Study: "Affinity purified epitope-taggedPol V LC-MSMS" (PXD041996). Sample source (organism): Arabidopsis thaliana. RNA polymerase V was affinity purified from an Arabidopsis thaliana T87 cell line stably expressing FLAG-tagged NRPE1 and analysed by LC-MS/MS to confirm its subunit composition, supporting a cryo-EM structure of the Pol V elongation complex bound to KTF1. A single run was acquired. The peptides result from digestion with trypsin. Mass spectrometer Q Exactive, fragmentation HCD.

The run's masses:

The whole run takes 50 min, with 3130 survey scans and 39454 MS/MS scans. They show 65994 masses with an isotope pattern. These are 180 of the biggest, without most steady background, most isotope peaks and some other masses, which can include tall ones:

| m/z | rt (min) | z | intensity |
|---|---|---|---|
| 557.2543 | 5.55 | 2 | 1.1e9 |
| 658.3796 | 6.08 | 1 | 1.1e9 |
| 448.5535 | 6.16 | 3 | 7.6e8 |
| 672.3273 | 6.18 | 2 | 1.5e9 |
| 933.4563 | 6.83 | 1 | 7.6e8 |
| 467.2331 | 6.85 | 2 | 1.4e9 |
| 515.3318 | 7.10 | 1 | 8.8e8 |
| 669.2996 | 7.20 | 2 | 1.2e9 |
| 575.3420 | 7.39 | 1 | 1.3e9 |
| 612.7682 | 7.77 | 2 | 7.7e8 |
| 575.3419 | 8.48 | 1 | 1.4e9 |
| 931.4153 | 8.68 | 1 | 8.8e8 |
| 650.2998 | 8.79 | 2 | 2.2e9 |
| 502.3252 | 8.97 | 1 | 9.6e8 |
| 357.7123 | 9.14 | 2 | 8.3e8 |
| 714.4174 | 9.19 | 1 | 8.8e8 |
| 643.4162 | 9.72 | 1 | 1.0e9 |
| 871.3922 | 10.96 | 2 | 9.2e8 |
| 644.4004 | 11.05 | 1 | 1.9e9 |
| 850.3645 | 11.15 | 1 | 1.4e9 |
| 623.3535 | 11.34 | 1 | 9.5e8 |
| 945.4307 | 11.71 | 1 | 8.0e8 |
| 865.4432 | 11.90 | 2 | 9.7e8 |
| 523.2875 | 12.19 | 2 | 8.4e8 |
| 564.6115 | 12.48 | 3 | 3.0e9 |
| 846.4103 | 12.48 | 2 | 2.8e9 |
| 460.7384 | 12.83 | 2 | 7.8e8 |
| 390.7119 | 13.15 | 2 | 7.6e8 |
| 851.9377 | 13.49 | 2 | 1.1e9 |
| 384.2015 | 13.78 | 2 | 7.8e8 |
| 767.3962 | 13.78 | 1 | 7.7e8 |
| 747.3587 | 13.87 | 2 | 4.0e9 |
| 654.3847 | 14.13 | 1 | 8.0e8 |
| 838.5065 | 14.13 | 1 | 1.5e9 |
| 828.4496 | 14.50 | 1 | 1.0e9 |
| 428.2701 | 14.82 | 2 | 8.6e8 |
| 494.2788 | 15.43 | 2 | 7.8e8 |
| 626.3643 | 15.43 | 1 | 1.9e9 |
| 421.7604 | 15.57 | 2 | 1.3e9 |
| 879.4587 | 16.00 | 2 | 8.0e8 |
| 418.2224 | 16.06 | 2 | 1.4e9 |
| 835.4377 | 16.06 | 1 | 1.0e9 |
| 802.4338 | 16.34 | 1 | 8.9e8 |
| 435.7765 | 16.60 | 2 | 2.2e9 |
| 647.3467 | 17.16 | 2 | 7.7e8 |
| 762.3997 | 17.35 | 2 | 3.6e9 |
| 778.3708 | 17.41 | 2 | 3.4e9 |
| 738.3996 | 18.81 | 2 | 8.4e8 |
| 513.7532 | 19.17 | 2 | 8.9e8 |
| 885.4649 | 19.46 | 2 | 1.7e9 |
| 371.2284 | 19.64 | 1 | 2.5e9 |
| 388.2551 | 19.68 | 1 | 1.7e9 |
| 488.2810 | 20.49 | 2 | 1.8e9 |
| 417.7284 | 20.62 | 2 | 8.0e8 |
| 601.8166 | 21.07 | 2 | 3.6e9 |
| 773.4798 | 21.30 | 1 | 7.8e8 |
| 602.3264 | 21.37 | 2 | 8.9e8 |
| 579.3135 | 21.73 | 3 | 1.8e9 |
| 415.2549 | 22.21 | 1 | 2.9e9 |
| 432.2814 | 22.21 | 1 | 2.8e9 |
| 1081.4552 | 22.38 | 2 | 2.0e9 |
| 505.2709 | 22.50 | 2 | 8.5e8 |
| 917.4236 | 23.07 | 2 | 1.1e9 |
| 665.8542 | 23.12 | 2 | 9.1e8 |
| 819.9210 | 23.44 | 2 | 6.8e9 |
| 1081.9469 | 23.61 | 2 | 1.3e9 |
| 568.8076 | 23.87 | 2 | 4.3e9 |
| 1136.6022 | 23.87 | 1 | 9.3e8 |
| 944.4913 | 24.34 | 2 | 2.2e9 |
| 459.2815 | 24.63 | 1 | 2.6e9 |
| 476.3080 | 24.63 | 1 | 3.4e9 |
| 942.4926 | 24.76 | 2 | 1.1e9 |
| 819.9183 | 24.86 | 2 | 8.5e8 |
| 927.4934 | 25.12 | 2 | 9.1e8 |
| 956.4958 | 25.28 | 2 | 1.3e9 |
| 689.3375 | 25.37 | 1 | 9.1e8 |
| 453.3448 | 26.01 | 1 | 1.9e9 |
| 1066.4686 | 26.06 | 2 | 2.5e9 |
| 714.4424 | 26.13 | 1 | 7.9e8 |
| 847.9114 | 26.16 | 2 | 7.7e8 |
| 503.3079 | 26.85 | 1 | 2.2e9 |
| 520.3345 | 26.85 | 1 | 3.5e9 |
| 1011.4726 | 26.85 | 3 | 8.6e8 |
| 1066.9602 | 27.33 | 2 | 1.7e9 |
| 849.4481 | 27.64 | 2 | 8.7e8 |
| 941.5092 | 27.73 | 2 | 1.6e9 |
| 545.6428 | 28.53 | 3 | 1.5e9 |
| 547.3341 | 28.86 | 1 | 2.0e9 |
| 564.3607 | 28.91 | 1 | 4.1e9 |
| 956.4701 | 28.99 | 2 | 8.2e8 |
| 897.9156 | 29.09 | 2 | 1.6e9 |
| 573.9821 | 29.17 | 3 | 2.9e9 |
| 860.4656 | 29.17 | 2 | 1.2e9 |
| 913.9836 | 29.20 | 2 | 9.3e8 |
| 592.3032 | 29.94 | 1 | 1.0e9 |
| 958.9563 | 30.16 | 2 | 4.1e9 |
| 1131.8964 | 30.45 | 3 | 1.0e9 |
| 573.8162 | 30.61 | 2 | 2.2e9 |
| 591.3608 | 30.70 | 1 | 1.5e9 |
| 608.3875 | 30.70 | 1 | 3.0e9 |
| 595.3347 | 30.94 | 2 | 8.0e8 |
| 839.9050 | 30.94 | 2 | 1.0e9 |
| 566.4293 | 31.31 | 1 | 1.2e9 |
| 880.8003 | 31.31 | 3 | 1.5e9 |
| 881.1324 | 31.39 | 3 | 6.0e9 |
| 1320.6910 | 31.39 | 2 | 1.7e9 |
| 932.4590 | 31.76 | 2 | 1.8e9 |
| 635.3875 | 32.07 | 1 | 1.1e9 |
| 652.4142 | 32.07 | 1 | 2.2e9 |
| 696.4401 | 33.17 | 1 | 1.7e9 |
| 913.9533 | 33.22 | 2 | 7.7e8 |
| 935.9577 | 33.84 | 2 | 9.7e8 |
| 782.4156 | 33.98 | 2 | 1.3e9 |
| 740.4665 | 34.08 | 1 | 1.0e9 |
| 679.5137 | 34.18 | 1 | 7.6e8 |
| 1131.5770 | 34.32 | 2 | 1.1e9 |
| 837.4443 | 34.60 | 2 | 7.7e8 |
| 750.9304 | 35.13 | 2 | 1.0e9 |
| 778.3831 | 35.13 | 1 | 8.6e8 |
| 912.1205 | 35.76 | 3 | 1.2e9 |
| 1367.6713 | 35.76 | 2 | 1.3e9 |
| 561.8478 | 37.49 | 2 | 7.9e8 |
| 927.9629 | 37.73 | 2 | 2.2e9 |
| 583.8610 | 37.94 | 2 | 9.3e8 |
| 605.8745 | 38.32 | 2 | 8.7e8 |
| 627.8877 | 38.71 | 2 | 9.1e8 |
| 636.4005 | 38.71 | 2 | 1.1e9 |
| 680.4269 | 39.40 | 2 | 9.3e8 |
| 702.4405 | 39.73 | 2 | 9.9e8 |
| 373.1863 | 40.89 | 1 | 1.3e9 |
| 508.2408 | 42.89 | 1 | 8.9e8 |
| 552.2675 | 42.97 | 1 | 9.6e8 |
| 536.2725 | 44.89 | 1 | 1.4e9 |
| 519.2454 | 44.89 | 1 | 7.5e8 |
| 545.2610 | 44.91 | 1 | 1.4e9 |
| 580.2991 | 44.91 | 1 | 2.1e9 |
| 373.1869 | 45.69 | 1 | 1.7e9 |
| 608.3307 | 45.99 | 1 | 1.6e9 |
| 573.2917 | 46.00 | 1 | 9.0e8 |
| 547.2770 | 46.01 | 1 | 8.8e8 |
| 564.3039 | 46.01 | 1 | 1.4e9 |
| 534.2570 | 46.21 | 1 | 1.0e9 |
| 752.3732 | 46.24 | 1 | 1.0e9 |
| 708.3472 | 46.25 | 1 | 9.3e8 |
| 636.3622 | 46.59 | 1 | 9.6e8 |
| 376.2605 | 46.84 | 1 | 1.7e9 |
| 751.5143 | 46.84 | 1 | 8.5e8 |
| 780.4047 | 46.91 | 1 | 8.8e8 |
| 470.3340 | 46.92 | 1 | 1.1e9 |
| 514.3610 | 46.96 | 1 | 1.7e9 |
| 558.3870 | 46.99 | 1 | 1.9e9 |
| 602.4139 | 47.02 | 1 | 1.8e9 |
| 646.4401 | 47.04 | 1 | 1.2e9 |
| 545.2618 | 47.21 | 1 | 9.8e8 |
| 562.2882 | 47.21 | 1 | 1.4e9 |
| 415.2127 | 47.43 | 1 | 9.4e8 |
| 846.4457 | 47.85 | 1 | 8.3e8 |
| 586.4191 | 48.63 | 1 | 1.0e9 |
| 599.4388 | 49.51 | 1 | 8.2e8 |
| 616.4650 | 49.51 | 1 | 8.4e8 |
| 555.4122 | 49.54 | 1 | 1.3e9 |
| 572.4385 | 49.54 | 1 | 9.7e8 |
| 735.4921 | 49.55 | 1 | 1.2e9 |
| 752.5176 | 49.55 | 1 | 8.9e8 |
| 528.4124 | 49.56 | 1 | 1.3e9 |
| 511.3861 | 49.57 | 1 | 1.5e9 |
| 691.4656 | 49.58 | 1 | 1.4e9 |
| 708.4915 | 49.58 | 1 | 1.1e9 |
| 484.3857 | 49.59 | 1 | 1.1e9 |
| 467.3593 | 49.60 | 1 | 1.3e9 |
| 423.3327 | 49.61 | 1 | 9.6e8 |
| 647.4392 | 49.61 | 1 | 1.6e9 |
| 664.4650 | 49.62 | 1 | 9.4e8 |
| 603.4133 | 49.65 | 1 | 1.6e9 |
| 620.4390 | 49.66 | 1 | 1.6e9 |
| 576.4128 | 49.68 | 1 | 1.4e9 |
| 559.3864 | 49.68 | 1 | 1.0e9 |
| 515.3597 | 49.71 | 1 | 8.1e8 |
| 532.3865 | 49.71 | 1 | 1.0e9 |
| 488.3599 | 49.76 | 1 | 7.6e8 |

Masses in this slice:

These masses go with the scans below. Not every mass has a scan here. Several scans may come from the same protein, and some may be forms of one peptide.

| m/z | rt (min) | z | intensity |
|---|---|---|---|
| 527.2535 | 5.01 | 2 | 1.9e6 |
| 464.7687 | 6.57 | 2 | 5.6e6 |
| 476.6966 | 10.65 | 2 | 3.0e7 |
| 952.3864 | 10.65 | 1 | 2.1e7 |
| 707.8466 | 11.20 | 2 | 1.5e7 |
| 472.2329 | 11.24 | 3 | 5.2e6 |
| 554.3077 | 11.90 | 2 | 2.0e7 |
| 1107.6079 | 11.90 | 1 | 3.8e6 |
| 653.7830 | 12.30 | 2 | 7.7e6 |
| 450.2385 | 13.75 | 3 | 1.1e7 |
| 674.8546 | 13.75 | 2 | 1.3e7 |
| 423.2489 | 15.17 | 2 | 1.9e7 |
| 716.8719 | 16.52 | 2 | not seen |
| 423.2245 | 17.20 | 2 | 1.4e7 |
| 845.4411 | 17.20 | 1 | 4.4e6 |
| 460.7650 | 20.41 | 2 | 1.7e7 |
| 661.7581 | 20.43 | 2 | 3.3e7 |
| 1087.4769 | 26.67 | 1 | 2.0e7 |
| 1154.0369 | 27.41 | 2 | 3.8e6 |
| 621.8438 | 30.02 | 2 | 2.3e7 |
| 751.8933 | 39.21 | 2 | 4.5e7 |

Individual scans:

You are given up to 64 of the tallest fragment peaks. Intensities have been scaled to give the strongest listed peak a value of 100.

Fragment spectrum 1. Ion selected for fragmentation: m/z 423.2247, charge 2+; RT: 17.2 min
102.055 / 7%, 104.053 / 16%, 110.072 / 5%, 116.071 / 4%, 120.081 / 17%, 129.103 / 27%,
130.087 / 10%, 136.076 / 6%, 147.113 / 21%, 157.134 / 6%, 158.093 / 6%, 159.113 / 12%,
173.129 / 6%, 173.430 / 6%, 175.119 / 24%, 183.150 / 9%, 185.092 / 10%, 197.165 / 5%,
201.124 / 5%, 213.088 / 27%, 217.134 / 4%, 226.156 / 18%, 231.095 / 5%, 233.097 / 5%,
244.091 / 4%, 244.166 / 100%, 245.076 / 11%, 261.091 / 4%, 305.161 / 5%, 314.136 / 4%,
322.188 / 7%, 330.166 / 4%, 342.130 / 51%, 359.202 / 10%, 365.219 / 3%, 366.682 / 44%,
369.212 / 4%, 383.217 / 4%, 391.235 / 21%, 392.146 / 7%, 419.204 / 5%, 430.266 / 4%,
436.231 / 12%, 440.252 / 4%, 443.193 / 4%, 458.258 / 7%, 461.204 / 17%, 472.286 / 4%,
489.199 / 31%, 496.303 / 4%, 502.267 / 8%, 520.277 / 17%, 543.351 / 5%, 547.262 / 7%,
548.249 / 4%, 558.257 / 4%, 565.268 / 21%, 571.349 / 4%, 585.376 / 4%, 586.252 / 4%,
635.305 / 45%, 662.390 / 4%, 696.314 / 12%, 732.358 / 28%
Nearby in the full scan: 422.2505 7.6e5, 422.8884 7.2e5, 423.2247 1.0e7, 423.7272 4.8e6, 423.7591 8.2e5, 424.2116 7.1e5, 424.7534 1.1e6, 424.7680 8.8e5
Peak identities:
y1 147.113
y2 244.166
y3 391.235
y4 520.277
y5 635.305
y6 732.358
y6^2+ 366.682
y1-18 129.103
y1-17 130.087
y2-18 226.156
y4-18 502.267
a2 183.150
int PDE 342.130
int DEF 392.146
int PDEF 489.199
int PDEFP 586.252
immonium E 102.055
immonium F 120.081
Putative peptide: LPDEFPK
Certainty: very strong, 99%

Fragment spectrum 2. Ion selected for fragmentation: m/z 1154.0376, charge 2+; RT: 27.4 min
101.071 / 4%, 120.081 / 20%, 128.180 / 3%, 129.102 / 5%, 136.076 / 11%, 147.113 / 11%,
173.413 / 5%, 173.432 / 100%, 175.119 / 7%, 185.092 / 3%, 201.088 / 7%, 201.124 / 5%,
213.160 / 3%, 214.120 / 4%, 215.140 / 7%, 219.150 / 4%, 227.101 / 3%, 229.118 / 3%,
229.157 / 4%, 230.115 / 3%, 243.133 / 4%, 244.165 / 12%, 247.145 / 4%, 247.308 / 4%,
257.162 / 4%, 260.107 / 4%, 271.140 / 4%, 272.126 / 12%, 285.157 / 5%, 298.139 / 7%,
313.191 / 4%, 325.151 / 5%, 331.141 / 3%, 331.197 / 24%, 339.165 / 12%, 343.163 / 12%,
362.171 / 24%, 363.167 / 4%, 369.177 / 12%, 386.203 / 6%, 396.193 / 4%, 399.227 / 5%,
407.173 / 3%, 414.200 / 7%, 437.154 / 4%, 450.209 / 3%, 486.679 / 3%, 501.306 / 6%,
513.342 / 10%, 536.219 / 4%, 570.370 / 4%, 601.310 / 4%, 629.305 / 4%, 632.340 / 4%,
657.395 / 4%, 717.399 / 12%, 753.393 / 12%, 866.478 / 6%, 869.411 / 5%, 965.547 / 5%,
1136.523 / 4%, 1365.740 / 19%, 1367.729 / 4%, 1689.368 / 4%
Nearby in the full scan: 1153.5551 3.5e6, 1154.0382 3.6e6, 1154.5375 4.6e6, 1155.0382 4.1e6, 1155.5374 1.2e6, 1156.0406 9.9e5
Peak identities:
y1 147.113
y2 244.165
y3 331.197
y5 501.306
y6 632.340
b2 201.088
b3 272.126
b4 343.163
b5 414.200
b11 869.411
y1-18 129.102
y3-18 313.191
b4-18 325.151
b5-18 396.193
a5 386.203
int AAA 214.120
int GNV 271.140
int AAAA 285.157
int VFD 362.171
immonium F 120.081
Putative peptide: AEAAAAGGGNVFDEGDTAAMAVSPK
Certainty: strong, 90%

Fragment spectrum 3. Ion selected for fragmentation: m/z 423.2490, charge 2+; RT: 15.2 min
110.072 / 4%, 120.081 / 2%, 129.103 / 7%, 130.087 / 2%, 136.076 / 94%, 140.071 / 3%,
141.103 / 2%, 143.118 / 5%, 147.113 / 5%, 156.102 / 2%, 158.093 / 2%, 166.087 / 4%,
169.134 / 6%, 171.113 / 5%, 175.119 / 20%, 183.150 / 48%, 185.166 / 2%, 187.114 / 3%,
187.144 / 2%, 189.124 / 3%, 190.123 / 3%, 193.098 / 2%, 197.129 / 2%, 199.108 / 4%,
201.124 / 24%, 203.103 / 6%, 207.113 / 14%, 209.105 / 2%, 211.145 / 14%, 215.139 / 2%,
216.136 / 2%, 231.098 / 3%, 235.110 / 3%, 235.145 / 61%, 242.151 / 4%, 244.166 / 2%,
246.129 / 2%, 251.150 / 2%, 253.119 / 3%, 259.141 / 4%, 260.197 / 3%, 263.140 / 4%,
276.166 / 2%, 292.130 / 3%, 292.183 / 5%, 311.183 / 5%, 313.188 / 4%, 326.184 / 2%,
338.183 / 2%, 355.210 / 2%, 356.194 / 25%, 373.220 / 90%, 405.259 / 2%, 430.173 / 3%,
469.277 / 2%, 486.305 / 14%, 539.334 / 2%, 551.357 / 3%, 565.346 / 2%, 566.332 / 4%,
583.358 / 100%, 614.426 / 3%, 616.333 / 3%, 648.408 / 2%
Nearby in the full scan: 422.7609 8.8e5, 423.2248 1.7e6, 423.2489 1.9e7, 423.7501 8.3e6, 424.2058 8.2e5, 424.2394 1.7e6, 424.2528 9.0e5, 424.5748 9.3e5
Peak identities:
y1 175.119
y2 276.166
y3 373.220
y4 486.305
y5 583.358
y5^2+ 292.183
b2 263.140
y1-17 158.093
y2-17 259.141
y3-18 355.210
y3-17 356.194
y4-17 469.277
y5-18 565.346
y5-17 566.332
a2 235.145
int VP-28 169.134
int PT-28 171.113
int PL-28 183.150
int VP 197.129
int PT 199.108
int PL 211.145
immonium Y 136.076
Putative peptide: YVPLPTR
Certainty: strong, 90%

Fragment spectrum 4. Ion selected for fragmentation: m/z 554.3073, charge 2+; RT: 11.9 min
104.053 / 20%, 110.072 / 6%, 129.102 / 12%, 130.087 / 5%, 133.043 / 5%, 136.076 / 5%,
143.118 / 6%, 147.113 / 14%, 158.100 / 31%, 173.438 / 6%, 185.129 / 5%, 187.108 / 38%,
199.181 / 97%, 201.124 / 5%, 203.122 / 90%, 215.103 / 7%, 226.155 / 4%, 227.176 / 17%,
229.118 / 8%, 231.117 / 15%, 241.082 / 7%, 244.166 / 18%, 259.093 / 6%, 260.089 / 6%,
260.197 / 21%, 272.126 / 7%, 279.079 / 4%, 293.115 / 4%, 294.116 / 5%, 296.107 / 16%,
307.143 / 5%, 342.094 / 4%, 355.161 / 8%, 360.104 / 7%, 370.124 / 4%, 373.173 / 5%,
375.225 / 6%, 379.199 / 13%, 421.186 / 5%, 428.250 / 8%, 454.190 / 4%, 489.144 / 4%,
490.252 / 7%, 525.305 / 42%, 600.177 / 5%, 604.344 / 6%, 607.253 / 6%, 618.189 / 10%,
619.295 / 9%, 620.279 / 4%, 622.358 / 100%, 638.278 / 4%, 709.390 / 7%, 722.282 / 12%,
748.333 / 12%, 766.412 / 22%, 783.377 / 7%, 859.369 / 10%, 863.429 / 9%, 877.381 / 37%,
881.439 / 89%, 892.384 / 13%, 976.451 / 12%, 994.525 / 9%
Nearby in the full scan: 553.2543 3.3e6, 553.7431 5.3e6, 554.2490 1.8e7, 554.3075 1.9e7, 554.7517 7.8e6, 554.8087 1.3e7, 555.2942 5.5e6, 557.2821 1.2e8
Peak identities:
y1 147.113
y2 244.166
y4 428.250
y5 525.305
y6 622.358
y7 709.390
y8 766.412
y9 881.439
y10 994.525
b2 227.176
y1-18 129.102
y1-17 130.087
y2-18 226.155
y6-18 604.344
y9-18 863.429
a2 199.181
int ID-28 201.124
int ID 229.118
int DGS 260.089
int IDGS 373.173
int SPPP 379.199
Putative peptide: IIDGSPPPSPK
Certainty: very strong, 99%

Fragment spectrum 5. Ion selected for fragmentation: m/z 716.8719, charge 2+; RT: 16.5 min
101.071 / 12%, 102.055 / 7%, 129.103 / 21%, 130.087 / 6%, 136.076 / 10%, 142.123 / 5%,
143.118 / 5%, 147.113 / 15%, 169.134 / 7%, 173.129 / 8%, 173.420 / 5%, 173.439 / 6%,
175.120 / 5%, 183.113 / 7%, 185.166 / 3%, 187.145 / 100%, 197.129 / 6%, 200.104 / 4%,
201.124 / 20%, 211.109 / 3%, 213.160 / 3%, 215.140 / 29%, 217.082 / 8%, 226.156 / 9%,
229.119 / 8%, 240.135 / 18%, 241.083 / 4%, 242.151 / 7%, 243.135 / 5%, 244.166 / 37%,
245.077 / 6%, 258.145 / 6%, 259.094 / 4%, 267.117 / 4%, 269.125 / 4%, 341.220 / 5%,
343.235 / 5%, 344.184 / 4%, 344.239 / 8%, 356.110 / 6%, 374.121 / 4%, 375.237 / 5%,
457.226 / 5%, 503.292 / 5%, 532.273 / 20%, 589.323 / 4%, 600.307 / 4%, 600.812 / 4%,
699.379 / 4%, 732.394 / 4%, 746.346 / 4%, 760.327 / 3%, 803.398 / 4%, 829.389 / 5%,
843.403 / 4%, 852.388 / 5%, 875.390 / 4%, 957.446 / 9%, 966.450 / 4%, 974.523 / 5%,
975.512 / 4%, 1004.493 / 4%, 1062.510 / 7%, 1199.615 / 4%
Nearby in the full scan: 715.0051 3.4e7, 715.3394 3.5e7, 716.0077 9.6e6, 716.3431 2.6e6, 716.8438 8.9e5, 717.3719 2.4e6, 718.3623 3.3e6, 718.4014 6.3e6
Peak identities:
y1 147.113
y5 532.273
y7 732.394
y10 1062.510
b3 258.145
y1-18 129.103
y1-17 130.087
b3-18 240.135
immonium Q 101.071
Putative peptide: ASVLSDQSLPNSSK
Certainty: moderate, 65%
Runners-up: another sequence or form - very weak, 35%

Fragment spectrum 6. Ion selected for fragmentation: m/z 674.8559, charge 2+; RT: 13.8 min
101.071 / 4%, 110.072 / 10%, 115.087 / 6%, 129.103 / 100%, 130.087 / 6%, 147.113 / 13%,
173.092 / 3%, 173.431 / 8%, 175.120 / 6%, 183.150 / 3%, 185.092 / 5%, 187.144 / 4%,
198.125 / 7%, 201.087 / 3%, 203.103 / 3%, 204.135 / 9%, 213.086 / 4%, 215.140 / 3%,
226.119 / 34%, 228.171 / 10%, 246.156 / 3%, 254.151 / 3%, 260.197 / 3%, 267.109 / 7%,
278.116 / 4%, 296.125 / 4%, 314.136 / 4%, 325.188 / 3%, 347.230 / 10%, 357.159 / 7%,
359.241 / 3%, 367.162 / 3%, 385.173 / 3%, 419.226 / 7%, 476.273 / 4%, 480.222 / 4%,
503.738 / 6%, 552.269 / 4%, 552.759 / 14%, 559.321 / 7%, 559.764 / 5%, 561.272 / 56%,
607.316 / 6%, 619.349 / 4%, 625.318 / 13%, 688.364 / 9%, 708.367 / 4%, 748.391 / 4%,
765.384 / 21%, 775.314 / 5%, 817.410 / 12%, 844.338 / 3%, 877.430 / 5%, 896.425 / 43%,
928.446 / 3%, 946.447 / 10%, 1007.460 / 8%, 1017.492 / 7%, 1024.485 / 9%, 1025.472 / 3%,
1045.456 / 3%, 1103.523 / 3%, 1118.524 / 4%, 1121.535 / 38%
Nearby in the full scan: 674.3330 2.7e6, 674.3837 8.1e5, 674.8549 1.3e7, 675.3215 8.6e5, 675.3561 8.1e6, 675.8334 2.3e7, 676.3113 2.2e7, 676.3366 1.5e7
Peak identities:
y1 147.113
y2 260.197
y3 347.230
y4 476.273
y5 607.316
y6 708.367
y7 765.384
y8 896.425
y9 1024.485
y10 1121.535
y10^2+ 561.272
y11^2+ 625.318
b2 228.171
y1-18 129.103
y1-17 130.087
y9-17 1007.460
y9-18^2+ 503.738
y10-18 1103.523
y10-18^2+ 552.269
y10-17^2+ 552.759
int PQ-28 198.125
int PQ 226.119
int PQM 357.159
immonium Q 101.071
Putative peptide: VKPQMGTMESLK
Certainty: very strong, 99%

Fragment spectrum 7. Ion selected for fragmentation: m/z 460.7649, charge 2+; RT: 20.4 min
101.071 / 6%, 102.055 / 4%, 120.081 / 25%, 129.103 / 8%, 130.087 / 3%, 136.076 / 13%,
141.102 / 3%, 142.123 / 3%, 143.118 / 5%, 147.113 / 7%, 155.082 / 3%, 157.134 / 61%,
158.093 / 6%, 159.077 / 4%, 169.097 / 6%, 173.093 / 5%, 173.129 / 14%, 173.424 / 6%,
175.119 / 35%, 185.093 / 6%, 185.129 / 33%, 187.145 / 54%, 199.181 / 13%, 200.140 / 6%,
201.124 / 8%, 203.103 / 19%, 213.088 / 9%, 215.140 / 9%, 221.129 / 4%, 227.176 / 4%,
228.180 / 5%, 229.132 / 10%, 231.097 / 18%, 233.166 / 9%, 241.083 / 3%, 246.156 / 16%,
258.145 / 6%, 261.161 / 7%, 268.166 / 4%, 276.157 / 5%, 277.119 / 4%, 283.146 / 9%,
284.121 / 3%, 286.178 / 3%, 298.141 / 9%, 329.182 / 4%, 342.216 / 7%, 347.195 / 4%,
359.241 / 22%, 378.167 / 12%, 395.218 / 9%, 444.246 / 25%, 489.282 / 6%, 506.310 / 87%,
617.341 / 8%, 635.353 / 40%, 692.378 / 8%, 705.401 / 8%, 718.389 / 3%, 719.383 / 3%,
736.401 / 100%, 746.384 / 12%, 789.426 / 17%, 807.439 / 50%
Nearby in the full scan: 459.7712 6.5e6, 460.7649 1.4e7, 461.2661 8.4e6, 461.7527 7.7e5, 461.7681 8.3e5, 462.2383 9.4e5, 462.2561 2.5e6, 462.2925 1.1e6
Peak identities:
y1 175.119
y2 246.156
y3 359.241
y4 506.310
y5 635.353
y6 736.401
y7 807.439
b2 185.129
b3 286.178
y1-17 158.093
y2-17 229.132
y3-17 342.216
y4-17 489.282
y5-18 617.341
y6-18 718.389
y7-18 789.426
y7-18^2+ 395.218
b3-18 268.166
a2 157.134
int AT-18 155.082
int AT 173.093
int TE-28 203.103
int TE-18 213.088
int TE 231.097
int FL-28 233.166
int FL 261.161
int EF 277.119
int TEF 378.167
immonium E 102.055
immonium F 120.081
Putative peptide: LATEFLAR
Certainty: very strong, 99%

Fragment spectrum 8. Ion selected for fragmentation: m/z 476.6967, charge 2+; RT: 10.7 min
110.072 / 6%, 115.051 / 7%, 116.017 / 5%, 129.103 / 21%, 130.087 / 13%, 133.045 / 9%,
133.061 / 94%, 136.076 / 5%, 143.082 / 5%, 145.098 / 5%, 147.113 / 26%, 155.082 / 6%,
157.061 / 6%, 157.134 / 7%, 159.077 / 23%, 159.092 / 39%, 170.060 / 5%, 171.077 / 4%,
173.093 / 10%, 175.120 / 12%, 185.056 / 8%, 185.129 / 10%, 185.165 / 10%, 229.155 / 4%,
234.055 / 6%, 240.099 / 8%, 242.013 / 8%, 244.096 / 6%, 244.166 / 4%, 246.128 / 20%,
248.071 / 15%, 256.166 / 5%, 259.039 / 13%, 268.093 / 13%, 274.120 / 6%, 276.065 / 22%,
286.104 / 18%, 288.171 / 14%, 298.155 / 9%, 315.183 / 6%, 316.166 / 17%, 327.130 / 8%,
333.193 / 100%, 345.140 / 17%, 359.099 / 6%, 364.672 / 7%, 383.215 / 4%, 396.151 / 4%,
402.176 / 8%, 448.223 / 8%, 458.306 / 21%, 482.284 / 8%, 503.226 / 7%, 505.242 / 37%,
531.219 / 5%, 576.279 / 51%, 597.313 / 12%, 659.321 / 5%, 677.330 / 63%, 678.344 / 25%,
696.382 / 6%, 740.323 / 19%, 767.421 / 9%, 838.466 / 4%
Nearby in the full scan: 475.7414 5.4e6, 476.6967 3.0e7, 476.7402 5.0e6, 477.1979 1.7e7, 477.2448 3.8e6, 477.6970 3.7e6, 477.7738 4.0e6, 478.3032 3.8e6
Peak identities:
y1 147.113
y2 333.193
y3 448.223
y4 505.242
y5 576.279
y6 677.330
b2 276.065
y1-18 129.103
y1-17 130.087
y2-18 315.183
y2-17 316.166
y6-18 659.321
b3-18 359.099
a2 248.071
int TA-28 145.098
int TA-18 155.082
int TA 173.093
int TAGD 345.140
immonium C(cam) 133.045
immonium W 159.092
Putative peptide: DC[+57.0215]TAGDWK
Certainty: very strong, 99%

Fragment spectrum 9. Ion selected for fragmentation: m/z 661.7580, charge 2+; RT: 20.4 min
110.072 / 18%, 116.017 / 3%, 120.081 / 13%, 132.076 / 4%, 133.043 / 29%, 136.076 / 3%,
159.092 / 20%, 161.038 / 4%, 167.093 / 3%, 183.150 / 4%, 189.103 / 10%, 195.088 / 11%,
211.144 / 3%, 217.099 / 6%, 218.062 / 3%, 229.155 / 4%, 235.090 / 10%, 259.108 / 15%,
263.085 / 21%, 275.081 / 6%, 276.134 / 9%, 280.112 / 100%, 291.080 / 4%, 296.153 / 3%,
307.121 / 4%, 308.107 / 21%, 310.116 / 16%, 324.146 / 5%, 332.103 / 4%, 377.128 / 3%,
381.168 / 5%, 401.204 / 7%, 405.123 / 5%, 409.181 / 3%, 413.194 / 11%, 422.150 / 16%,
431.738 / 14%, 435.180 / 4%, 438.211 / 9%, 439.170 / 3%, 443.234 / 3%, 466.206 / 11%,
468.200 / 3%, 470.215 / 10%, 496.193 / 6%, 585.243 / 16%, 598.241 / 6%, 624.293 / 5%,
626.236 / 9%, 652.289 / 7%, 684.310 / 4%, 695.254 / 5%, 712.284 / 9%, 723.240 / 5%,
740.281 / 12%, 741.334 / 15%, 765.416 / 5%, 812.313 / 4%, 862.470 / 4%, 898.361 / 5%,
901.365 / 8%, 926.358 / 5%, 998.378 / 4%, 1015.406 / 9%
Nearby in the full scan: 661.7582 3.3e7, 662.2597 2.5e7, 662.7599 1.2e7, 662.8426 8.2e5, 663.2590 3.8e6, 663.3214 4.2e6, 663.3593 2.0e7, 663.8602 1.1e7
Peak identities:
y2 276.134
y3 413.194
y4 470.215
y5 585.243
y6 684.310
y7 741.334
y8 901.365
y9 1015.406
b2 308.107
b3 422.150
y9-17 998.378
b3-17 405.123
a1 133.043
a2 280.112
int GH-28 167.093
int GH 195.088
int NC[+57.0215] 275.081
int HW-28 296.153
int DGH 310.116
int HW 324.146
int NC[+57.0215]G 332.103
int GHW 381.168
int VDGH 409.181
int DGHW 496.193
immonium H 110.072
immonium F 120.081
immonium W 159.092
Putative peptide: C[+57.0215]FNC[+57.0215]GVDGHWA
Certainty: very strong, 99%

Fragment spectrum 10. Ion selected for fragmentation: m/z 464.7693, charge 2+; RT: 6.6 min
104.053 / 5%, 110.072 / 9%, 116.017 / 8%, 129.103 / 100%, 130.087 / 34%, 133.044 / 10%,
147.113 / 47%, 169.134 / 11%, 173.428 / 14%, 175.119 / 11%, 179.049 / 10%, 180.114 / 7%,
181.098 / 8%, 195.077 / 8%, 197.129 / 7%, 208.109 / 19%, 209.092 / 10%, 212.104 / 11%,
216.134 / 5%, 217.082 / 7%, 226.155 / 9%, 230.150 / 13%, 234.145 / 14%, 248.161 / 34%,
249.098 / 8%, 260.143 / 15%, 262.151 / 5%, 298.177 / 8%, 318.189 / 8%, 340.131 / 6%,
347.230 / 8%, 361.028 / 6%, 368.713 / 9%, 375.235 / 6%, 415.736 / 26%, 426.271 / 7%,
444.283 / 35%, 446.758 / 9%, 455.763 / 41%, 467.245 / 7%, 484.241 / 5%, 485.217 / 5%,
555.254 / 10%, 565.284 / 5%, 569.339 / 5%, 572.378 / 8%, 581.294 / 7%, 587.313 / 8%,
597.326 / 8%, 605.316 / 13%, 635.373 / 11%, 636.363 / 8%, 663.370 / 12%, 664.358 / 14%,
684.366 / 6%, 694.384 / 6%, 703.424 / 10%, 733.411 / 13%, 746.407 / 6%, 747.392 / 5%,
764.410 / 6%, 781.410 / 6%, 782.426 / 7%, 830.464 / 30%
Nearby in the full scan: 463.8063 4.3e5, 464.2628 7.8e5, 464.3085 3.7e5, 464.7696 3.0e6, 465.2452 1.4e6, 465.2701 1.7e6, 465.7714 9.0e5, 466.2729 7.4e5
Peak identities:
y1 147.113
y2 248.161
y3 347.230
y4 444.283
y5 572.378
y6 703.424
b7 782.426
y1-18 129.103
y1-17 130.087
y2-18 230.150
y4-18 426.271
b2-18 208.109
b2-17 209.092
b3-17 340.131
b4-18 467.245
b5-17 565.284
b6-18 663.370
b7-18 764.410
precursor-18^2+ 455.763
int PVT 298.177
immonium M 104.053
Putative peptide: QPMKPVTK
Certainty: very strong, 99%

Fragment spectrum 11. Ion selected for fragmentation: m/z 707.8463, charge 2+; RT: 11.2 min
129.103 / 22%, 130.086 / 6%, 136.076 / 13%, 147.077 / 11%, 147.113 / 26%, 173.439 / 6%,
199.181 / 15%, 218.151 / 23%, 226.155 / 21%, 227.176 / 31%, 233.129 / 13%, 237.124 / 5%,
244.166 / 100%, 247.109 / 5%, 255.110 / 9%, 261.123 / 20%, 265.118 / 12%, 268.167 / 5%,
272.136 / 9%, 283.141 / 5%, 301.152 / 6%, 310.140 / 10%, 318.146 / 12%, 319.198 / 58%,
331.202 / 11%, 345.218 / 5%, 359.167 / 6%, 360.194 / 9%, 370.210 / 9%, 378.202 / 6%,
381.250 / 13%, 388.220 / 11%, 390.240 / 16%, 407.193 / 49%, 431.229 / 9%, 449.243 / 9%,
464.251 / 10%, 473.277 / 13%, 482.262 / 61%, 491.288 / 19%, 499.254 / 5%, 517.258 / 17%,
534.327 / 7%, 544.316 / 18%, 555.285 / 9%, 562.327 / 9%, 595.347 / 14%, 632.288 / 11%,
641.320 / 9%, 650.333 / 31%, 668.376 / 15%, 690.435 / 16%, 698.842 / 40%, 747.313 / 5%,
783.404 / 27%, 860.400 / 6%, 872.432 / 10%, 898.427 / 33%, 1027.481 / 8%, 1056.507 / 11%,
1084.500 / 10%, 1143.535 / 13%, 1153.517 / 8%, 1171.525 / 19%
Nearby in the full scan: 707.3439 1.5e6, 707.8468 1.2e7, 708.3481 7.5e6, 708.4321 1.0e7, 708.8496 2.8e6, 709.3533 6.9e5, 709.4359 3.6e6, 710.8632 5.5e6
Peak identities:
y1 147.113
y2 244.166
y3 331.202
y4 388.220
y5 517.258
y6 632.288
y7 747.313
y8 860.400
y10 1056.507
y12^2+ 650.333
b2 272.136
b3 359.167
b5 555.285
b6 668.376
b7 783.404
b8 898.427
b9 1027.481
b10 1084.500
b11 1171.525
y1-18 129.103
y1-17 130.086
y2-18 226.155
y4-18 370.210
y5-18 499.254
y12-18^2+ 641.320
b2-17 255.110
b11-18 1153.517
a11 1143.535
precursor-18^2+ 698.842
Putative peptide: DRSPVLDDEGSPK
Certainty: very strong, 99%

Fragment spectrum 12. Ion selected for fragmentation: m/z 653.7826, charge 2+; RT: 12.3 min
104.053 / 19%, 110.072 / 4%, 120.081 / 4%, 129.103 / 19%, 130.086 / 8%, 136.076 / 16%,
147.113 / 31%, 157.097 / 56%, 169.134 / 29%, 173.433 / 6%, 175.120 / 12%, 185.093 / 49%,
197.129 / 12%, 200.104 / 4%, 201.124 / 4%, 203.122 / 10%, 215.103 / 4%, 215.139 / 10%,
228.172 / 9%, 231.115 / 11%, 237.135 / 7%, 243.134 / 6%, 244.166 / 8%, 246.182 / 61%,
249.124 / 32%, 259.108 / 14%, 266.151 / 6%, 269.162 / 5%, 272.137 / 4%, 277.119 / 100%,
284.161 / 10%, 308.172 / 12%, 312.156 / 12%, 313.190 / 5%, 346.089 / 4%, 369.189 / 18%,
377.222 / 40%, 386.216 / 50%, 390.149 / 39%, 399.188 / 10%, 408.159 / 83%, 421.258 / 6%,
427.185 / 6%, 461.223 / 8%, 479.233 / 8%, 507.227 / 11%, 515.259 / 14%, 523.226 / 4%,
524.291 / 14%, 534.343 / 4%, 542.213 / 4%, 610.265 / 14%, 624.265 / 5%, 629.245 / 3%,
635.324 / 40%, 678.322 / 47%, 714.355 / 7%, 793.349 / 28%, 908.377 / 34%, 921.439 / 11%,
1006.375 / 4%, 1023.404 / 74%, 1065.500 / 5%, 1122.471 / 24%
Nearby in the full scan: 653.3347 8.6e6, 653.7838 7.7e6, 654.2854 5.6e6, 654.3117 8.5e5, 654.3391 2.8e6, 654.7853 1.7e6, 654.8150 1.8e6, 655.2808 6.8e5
Peak identities:
y1 175.120
y3 386.216
y4 515.259
y5 678.322
y6 793.349
y7 908.377
y8 1023.404
y9 1122.471
y10^2+ 610.265
b2 185.093
b3 284.161
b4 399.188
b6 629.245
y2-17 272.137
y3-17 369.189
y8-17 1006.375
b3-18 266.151
a2 157.097
int PVD 312.156
int DDD 346.089
int PVDD 427.185
int PVDDD 542.213
immonium Y 136.076
Putative peptide: SPVDDDYEPNR
Certainty: very strong, 99%

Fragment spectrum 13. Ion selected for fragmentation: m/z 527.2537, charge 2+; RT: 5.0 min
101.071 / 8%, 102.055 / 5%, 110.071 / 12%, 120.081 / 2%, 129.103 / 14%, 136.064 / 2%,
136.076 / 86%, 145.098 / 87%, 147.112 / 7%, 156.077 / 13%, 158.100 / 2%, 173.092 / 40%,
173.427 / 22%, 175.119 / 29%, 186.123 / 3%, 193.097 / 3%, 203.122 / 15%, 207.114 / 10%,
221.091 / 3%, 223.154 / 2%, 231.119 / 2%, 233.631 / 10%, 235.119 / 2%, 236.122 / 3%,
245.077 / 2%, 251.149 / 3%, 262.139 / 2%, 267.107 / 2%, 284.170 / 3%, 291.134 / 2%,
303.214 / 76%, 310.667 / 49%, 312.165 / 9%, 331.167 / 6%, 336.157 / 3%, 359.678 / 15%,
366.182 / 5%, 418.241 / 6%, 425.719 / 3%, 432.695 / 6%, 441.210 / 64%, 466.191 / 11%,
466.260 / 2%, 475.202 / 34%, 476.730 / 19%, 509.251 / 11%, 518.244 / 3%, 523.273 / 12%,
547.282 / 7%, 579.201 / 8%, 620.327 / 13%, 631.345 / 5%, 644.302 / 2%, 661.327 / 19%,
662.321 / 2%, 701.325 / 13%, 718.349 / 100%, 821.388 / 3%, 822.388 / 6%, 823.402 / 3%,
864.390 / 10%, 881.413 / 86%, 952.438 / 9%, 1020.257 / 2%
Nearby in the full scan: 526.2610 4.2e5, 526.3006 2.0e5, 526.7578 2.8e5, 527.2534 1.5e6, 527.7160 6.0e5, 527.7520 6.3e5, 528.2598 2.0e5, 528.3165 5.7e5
Peak identities:
y1 175.119
y2 303.214
y3 418.241
y4 547.282
y5 661.327
y5^2+ 331.167
y6 718.349
y6^2+ 359.678
y7 881.413
y7^2+ 441.210
y8^2+ 476.730
b2 173.092
b3 336.157
y5-17 644.302
y6-17 701.325
y7-17 864.390
y7-17^2+ 432.695
a2 145.098
precursor-18^2+ 518.244
int YG-28 193.097
int YG 221.091
int ED 245.077
immonium E 102.055
immonium Y 136.076
Putative peptide: TAYGNEDKR
Certainty: very strong, 99%

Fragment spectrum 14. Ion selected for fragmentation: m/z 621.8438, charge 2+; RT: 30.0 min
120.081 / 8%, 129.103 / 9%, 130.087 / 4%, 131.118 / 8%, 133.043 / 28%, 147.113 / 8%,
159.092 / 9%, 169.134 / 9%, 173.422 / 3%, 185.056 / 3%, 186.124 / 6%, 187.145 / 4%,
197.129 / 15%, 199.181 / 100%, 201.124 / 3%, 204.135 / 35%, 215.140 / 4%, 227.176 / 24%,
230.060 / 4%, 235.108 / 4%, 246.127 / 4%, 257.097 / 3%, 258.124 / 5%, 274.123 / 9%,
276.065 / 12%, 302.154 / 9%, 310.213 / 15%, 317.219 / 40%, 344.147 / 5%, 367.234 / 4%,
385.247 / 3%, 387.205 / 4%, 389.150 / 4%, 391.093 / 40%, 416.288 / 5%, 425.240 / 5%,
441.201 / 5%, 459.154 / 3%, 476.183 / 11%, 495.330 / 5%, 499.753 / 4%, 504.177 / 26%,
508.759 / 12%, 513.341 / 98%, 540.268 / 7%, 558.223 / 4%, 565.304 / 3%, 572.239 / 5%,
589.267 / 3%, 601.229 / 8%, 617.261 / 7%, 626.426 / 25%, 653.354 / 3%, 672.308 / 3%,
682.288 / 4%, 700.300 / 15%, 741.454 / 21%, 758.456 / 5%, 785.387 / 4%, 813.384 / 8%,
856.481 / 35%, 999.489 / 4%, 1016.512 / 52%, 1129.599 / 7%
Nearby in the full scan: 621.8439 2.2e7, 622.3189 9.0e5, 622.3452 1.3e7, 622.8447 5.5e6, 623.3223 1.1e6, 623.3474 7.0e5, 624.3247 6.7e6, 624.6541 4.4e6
Peak identities:
y1 147.113
y2 204.135
y3 317.219
y4 416.288
y5 513.341
y6 626.426
y7 741.454
y8 856.481
y9 1016.512
y9^2+ 508.759
y10 1129.599
y10^2+ 565.304
b2 227.176
b3 387.205
b5 617.261
y1-18 129.103
y1-17 130.087
y2-18 186.124
y9-17 999.489
y9-18^2+ 499.753
a2 199.181
a5 589.267
int PV-28 169.134
int PV 197.129
int LC[+57.0215]-28 246.127
int LC[+57.0215] 274.123
int C[+57.0215]D 276.065
int LPV 310.213
int DDL 344.147
int PVLG 367.234
int LC[+57.0215]D 389.150
int C[+57.0215]DD 391.093
int DLPV 425.240
int DDLP 441.201
int LC[+57.0215]DD 504.177
immonium C(cam) 133.043
Putative peptide: ILC[+57.0215]DDLPVLGK
Certainty: very strong, 99%

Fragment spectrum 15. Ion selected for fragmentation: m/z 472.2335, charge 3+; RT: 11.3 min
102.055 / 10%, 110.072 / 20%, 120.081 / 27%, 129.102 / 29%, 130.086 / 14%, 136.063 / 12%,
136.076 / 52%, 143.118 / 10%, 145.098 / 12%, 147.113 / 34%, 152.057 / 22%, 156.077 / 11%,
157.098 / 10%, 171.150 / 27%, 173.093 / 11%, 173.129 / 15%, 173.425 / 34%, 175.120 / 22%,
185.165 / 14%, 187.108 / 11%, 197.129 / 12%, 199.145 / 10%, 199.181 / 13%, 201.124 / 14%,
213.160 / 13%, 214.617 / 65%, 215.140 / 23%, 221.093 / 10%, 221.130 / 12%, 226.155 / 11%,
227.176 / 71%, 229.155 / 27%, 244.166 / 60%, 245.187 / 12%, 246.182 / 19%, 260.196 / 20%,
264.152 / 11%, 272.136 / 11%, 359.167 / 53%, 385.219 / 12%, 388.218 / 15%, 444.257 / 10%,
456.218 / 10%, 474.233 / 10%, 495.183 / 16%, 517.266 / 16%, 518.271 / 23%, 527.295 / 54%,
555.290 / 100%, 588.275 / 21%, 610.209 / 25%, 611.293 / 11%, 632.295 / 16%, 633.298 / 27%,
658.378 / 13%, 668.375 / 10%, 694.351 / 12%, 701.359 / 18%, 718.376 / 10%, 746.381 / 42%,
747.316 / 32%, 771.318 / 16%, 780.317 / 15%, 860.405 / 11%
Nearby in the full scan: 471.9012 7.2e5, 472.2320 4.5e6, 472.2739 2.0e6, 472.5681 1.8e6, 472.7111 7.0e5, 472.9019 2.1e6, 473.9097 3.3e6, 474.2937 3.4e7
The same neutral mass as scan 11, at another charge and at about the same time. Shared peaks include scan 11's b6, y1, y2, y4, y5, y6, y7 and y8.
Peak identities:
y1 147.113
y2 244.166
y4 388.218
y5 517.266
y6 632.295
y7 747.316
y8 860.405
b2 272.136
b3 359.167
b4 456.218
b5 555.290
b6 668.375
y1-18 129.102
y1-17 130.086
y2-18 226.155
y3-18^2+ 157.098
a5 527.295
immonium E 102.055
Putative peptide: DRSPVLDDEGSPK
Certainty: very strong, 99%

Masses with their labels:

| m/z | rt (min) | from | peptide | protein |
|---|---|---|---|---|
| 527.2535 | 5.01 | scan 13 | TAYGNEDKR | RGGB |
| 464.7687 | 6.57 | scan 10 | QPMKPVTK | Putative rRNA methyltransferase (A0A7G2F2G4) |
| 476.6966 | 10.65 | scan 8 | DC[+57.0215]TAGDWK | RS2Z33 (or a close relative) |
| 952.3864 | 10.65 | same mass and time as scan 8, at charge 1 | DC[+57.0215]TAGDWK | RS2Z33 (or a close relative) |
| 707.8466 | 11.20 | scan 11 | DRSPVLDDEGSPK | RS2Z33 |
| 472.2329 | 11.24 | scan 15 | DRSPVLDDEGSPK | RS2Z33 |
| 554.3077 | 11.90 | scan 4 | IIDGSPPPSPK | RS2Z33 |
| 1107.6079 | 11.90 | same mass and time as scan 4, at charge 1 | IIDGSPPPSPK | RS2Z33 |
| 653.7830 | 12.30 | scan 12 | SPVDDDYEPNR | RS2Z33 |
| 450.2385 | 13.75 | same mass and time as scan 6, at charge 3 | VKPQMGTMESLK | AATP2 |
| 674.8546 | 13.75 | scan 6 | VKPQMGTMESLK | AATP2 |
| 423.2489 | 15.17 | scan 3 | YVPLPTR | AATP2 (or a close relative) |
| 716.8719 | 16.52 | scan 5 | ASVLSDQSLPNSSK (uncertain) | Putative rRNA methyltransferase (A0A7G2F2G4), if the peptide is right |
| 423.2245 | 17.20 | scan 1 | LPDEFPK | UPP |
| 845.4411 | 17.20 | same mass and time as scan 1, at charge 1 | LPDEFPK | UPP |
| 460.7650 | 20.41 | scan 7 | LATEFLAR | Putative rRNA methyltransferase (A0A7G2F2G4) |
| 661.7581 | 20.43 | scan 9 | C[+57.0215]FNC[+57.0215]GVDGHWA | RS2Z33 (or a close relative) |
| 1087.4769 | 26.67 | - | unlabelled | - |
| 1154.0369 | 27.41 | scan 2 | AEAAAAGGGNVFDEGDTAAMAVSPK | AATP2 |
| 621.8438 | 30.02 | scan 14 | ILC[+57.0215]DDLPVLGK | Putative rRNA methyltransferase (A0A7G2F2G4) |
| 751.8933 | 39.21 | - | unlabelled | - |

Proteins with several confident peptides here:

- Scans 2, 3 and 6: 3 peptides of ADP,ATP carrier protein 2, chloroplastic (AATP2, P92935). These scans cover residues 77-101, 334-340 and 346-357 of its 618 residues. 1 of the peptides could also come from a close relative.
- Scans 4, 8, 9, 11, 12 and 15: 5 peptides of Serine/arginine-rich splicing factor RS2Z33 (RS2Z33, Q8VYA5). These scans cover residues 101-111, 113-120, 209-232 and 271-281 of its 290 residues. 2 of the peptides could also come from a close relative.
- Scans 7, 10 and 14: 3 peptides of Putative rRNA methyltransferase (AT9943_LOCUS16665, A0A7G2F2G4). These scans cover residues 144-151, 298-308 and 693-700 of its 1516 residues. Scan 5 may belong here too.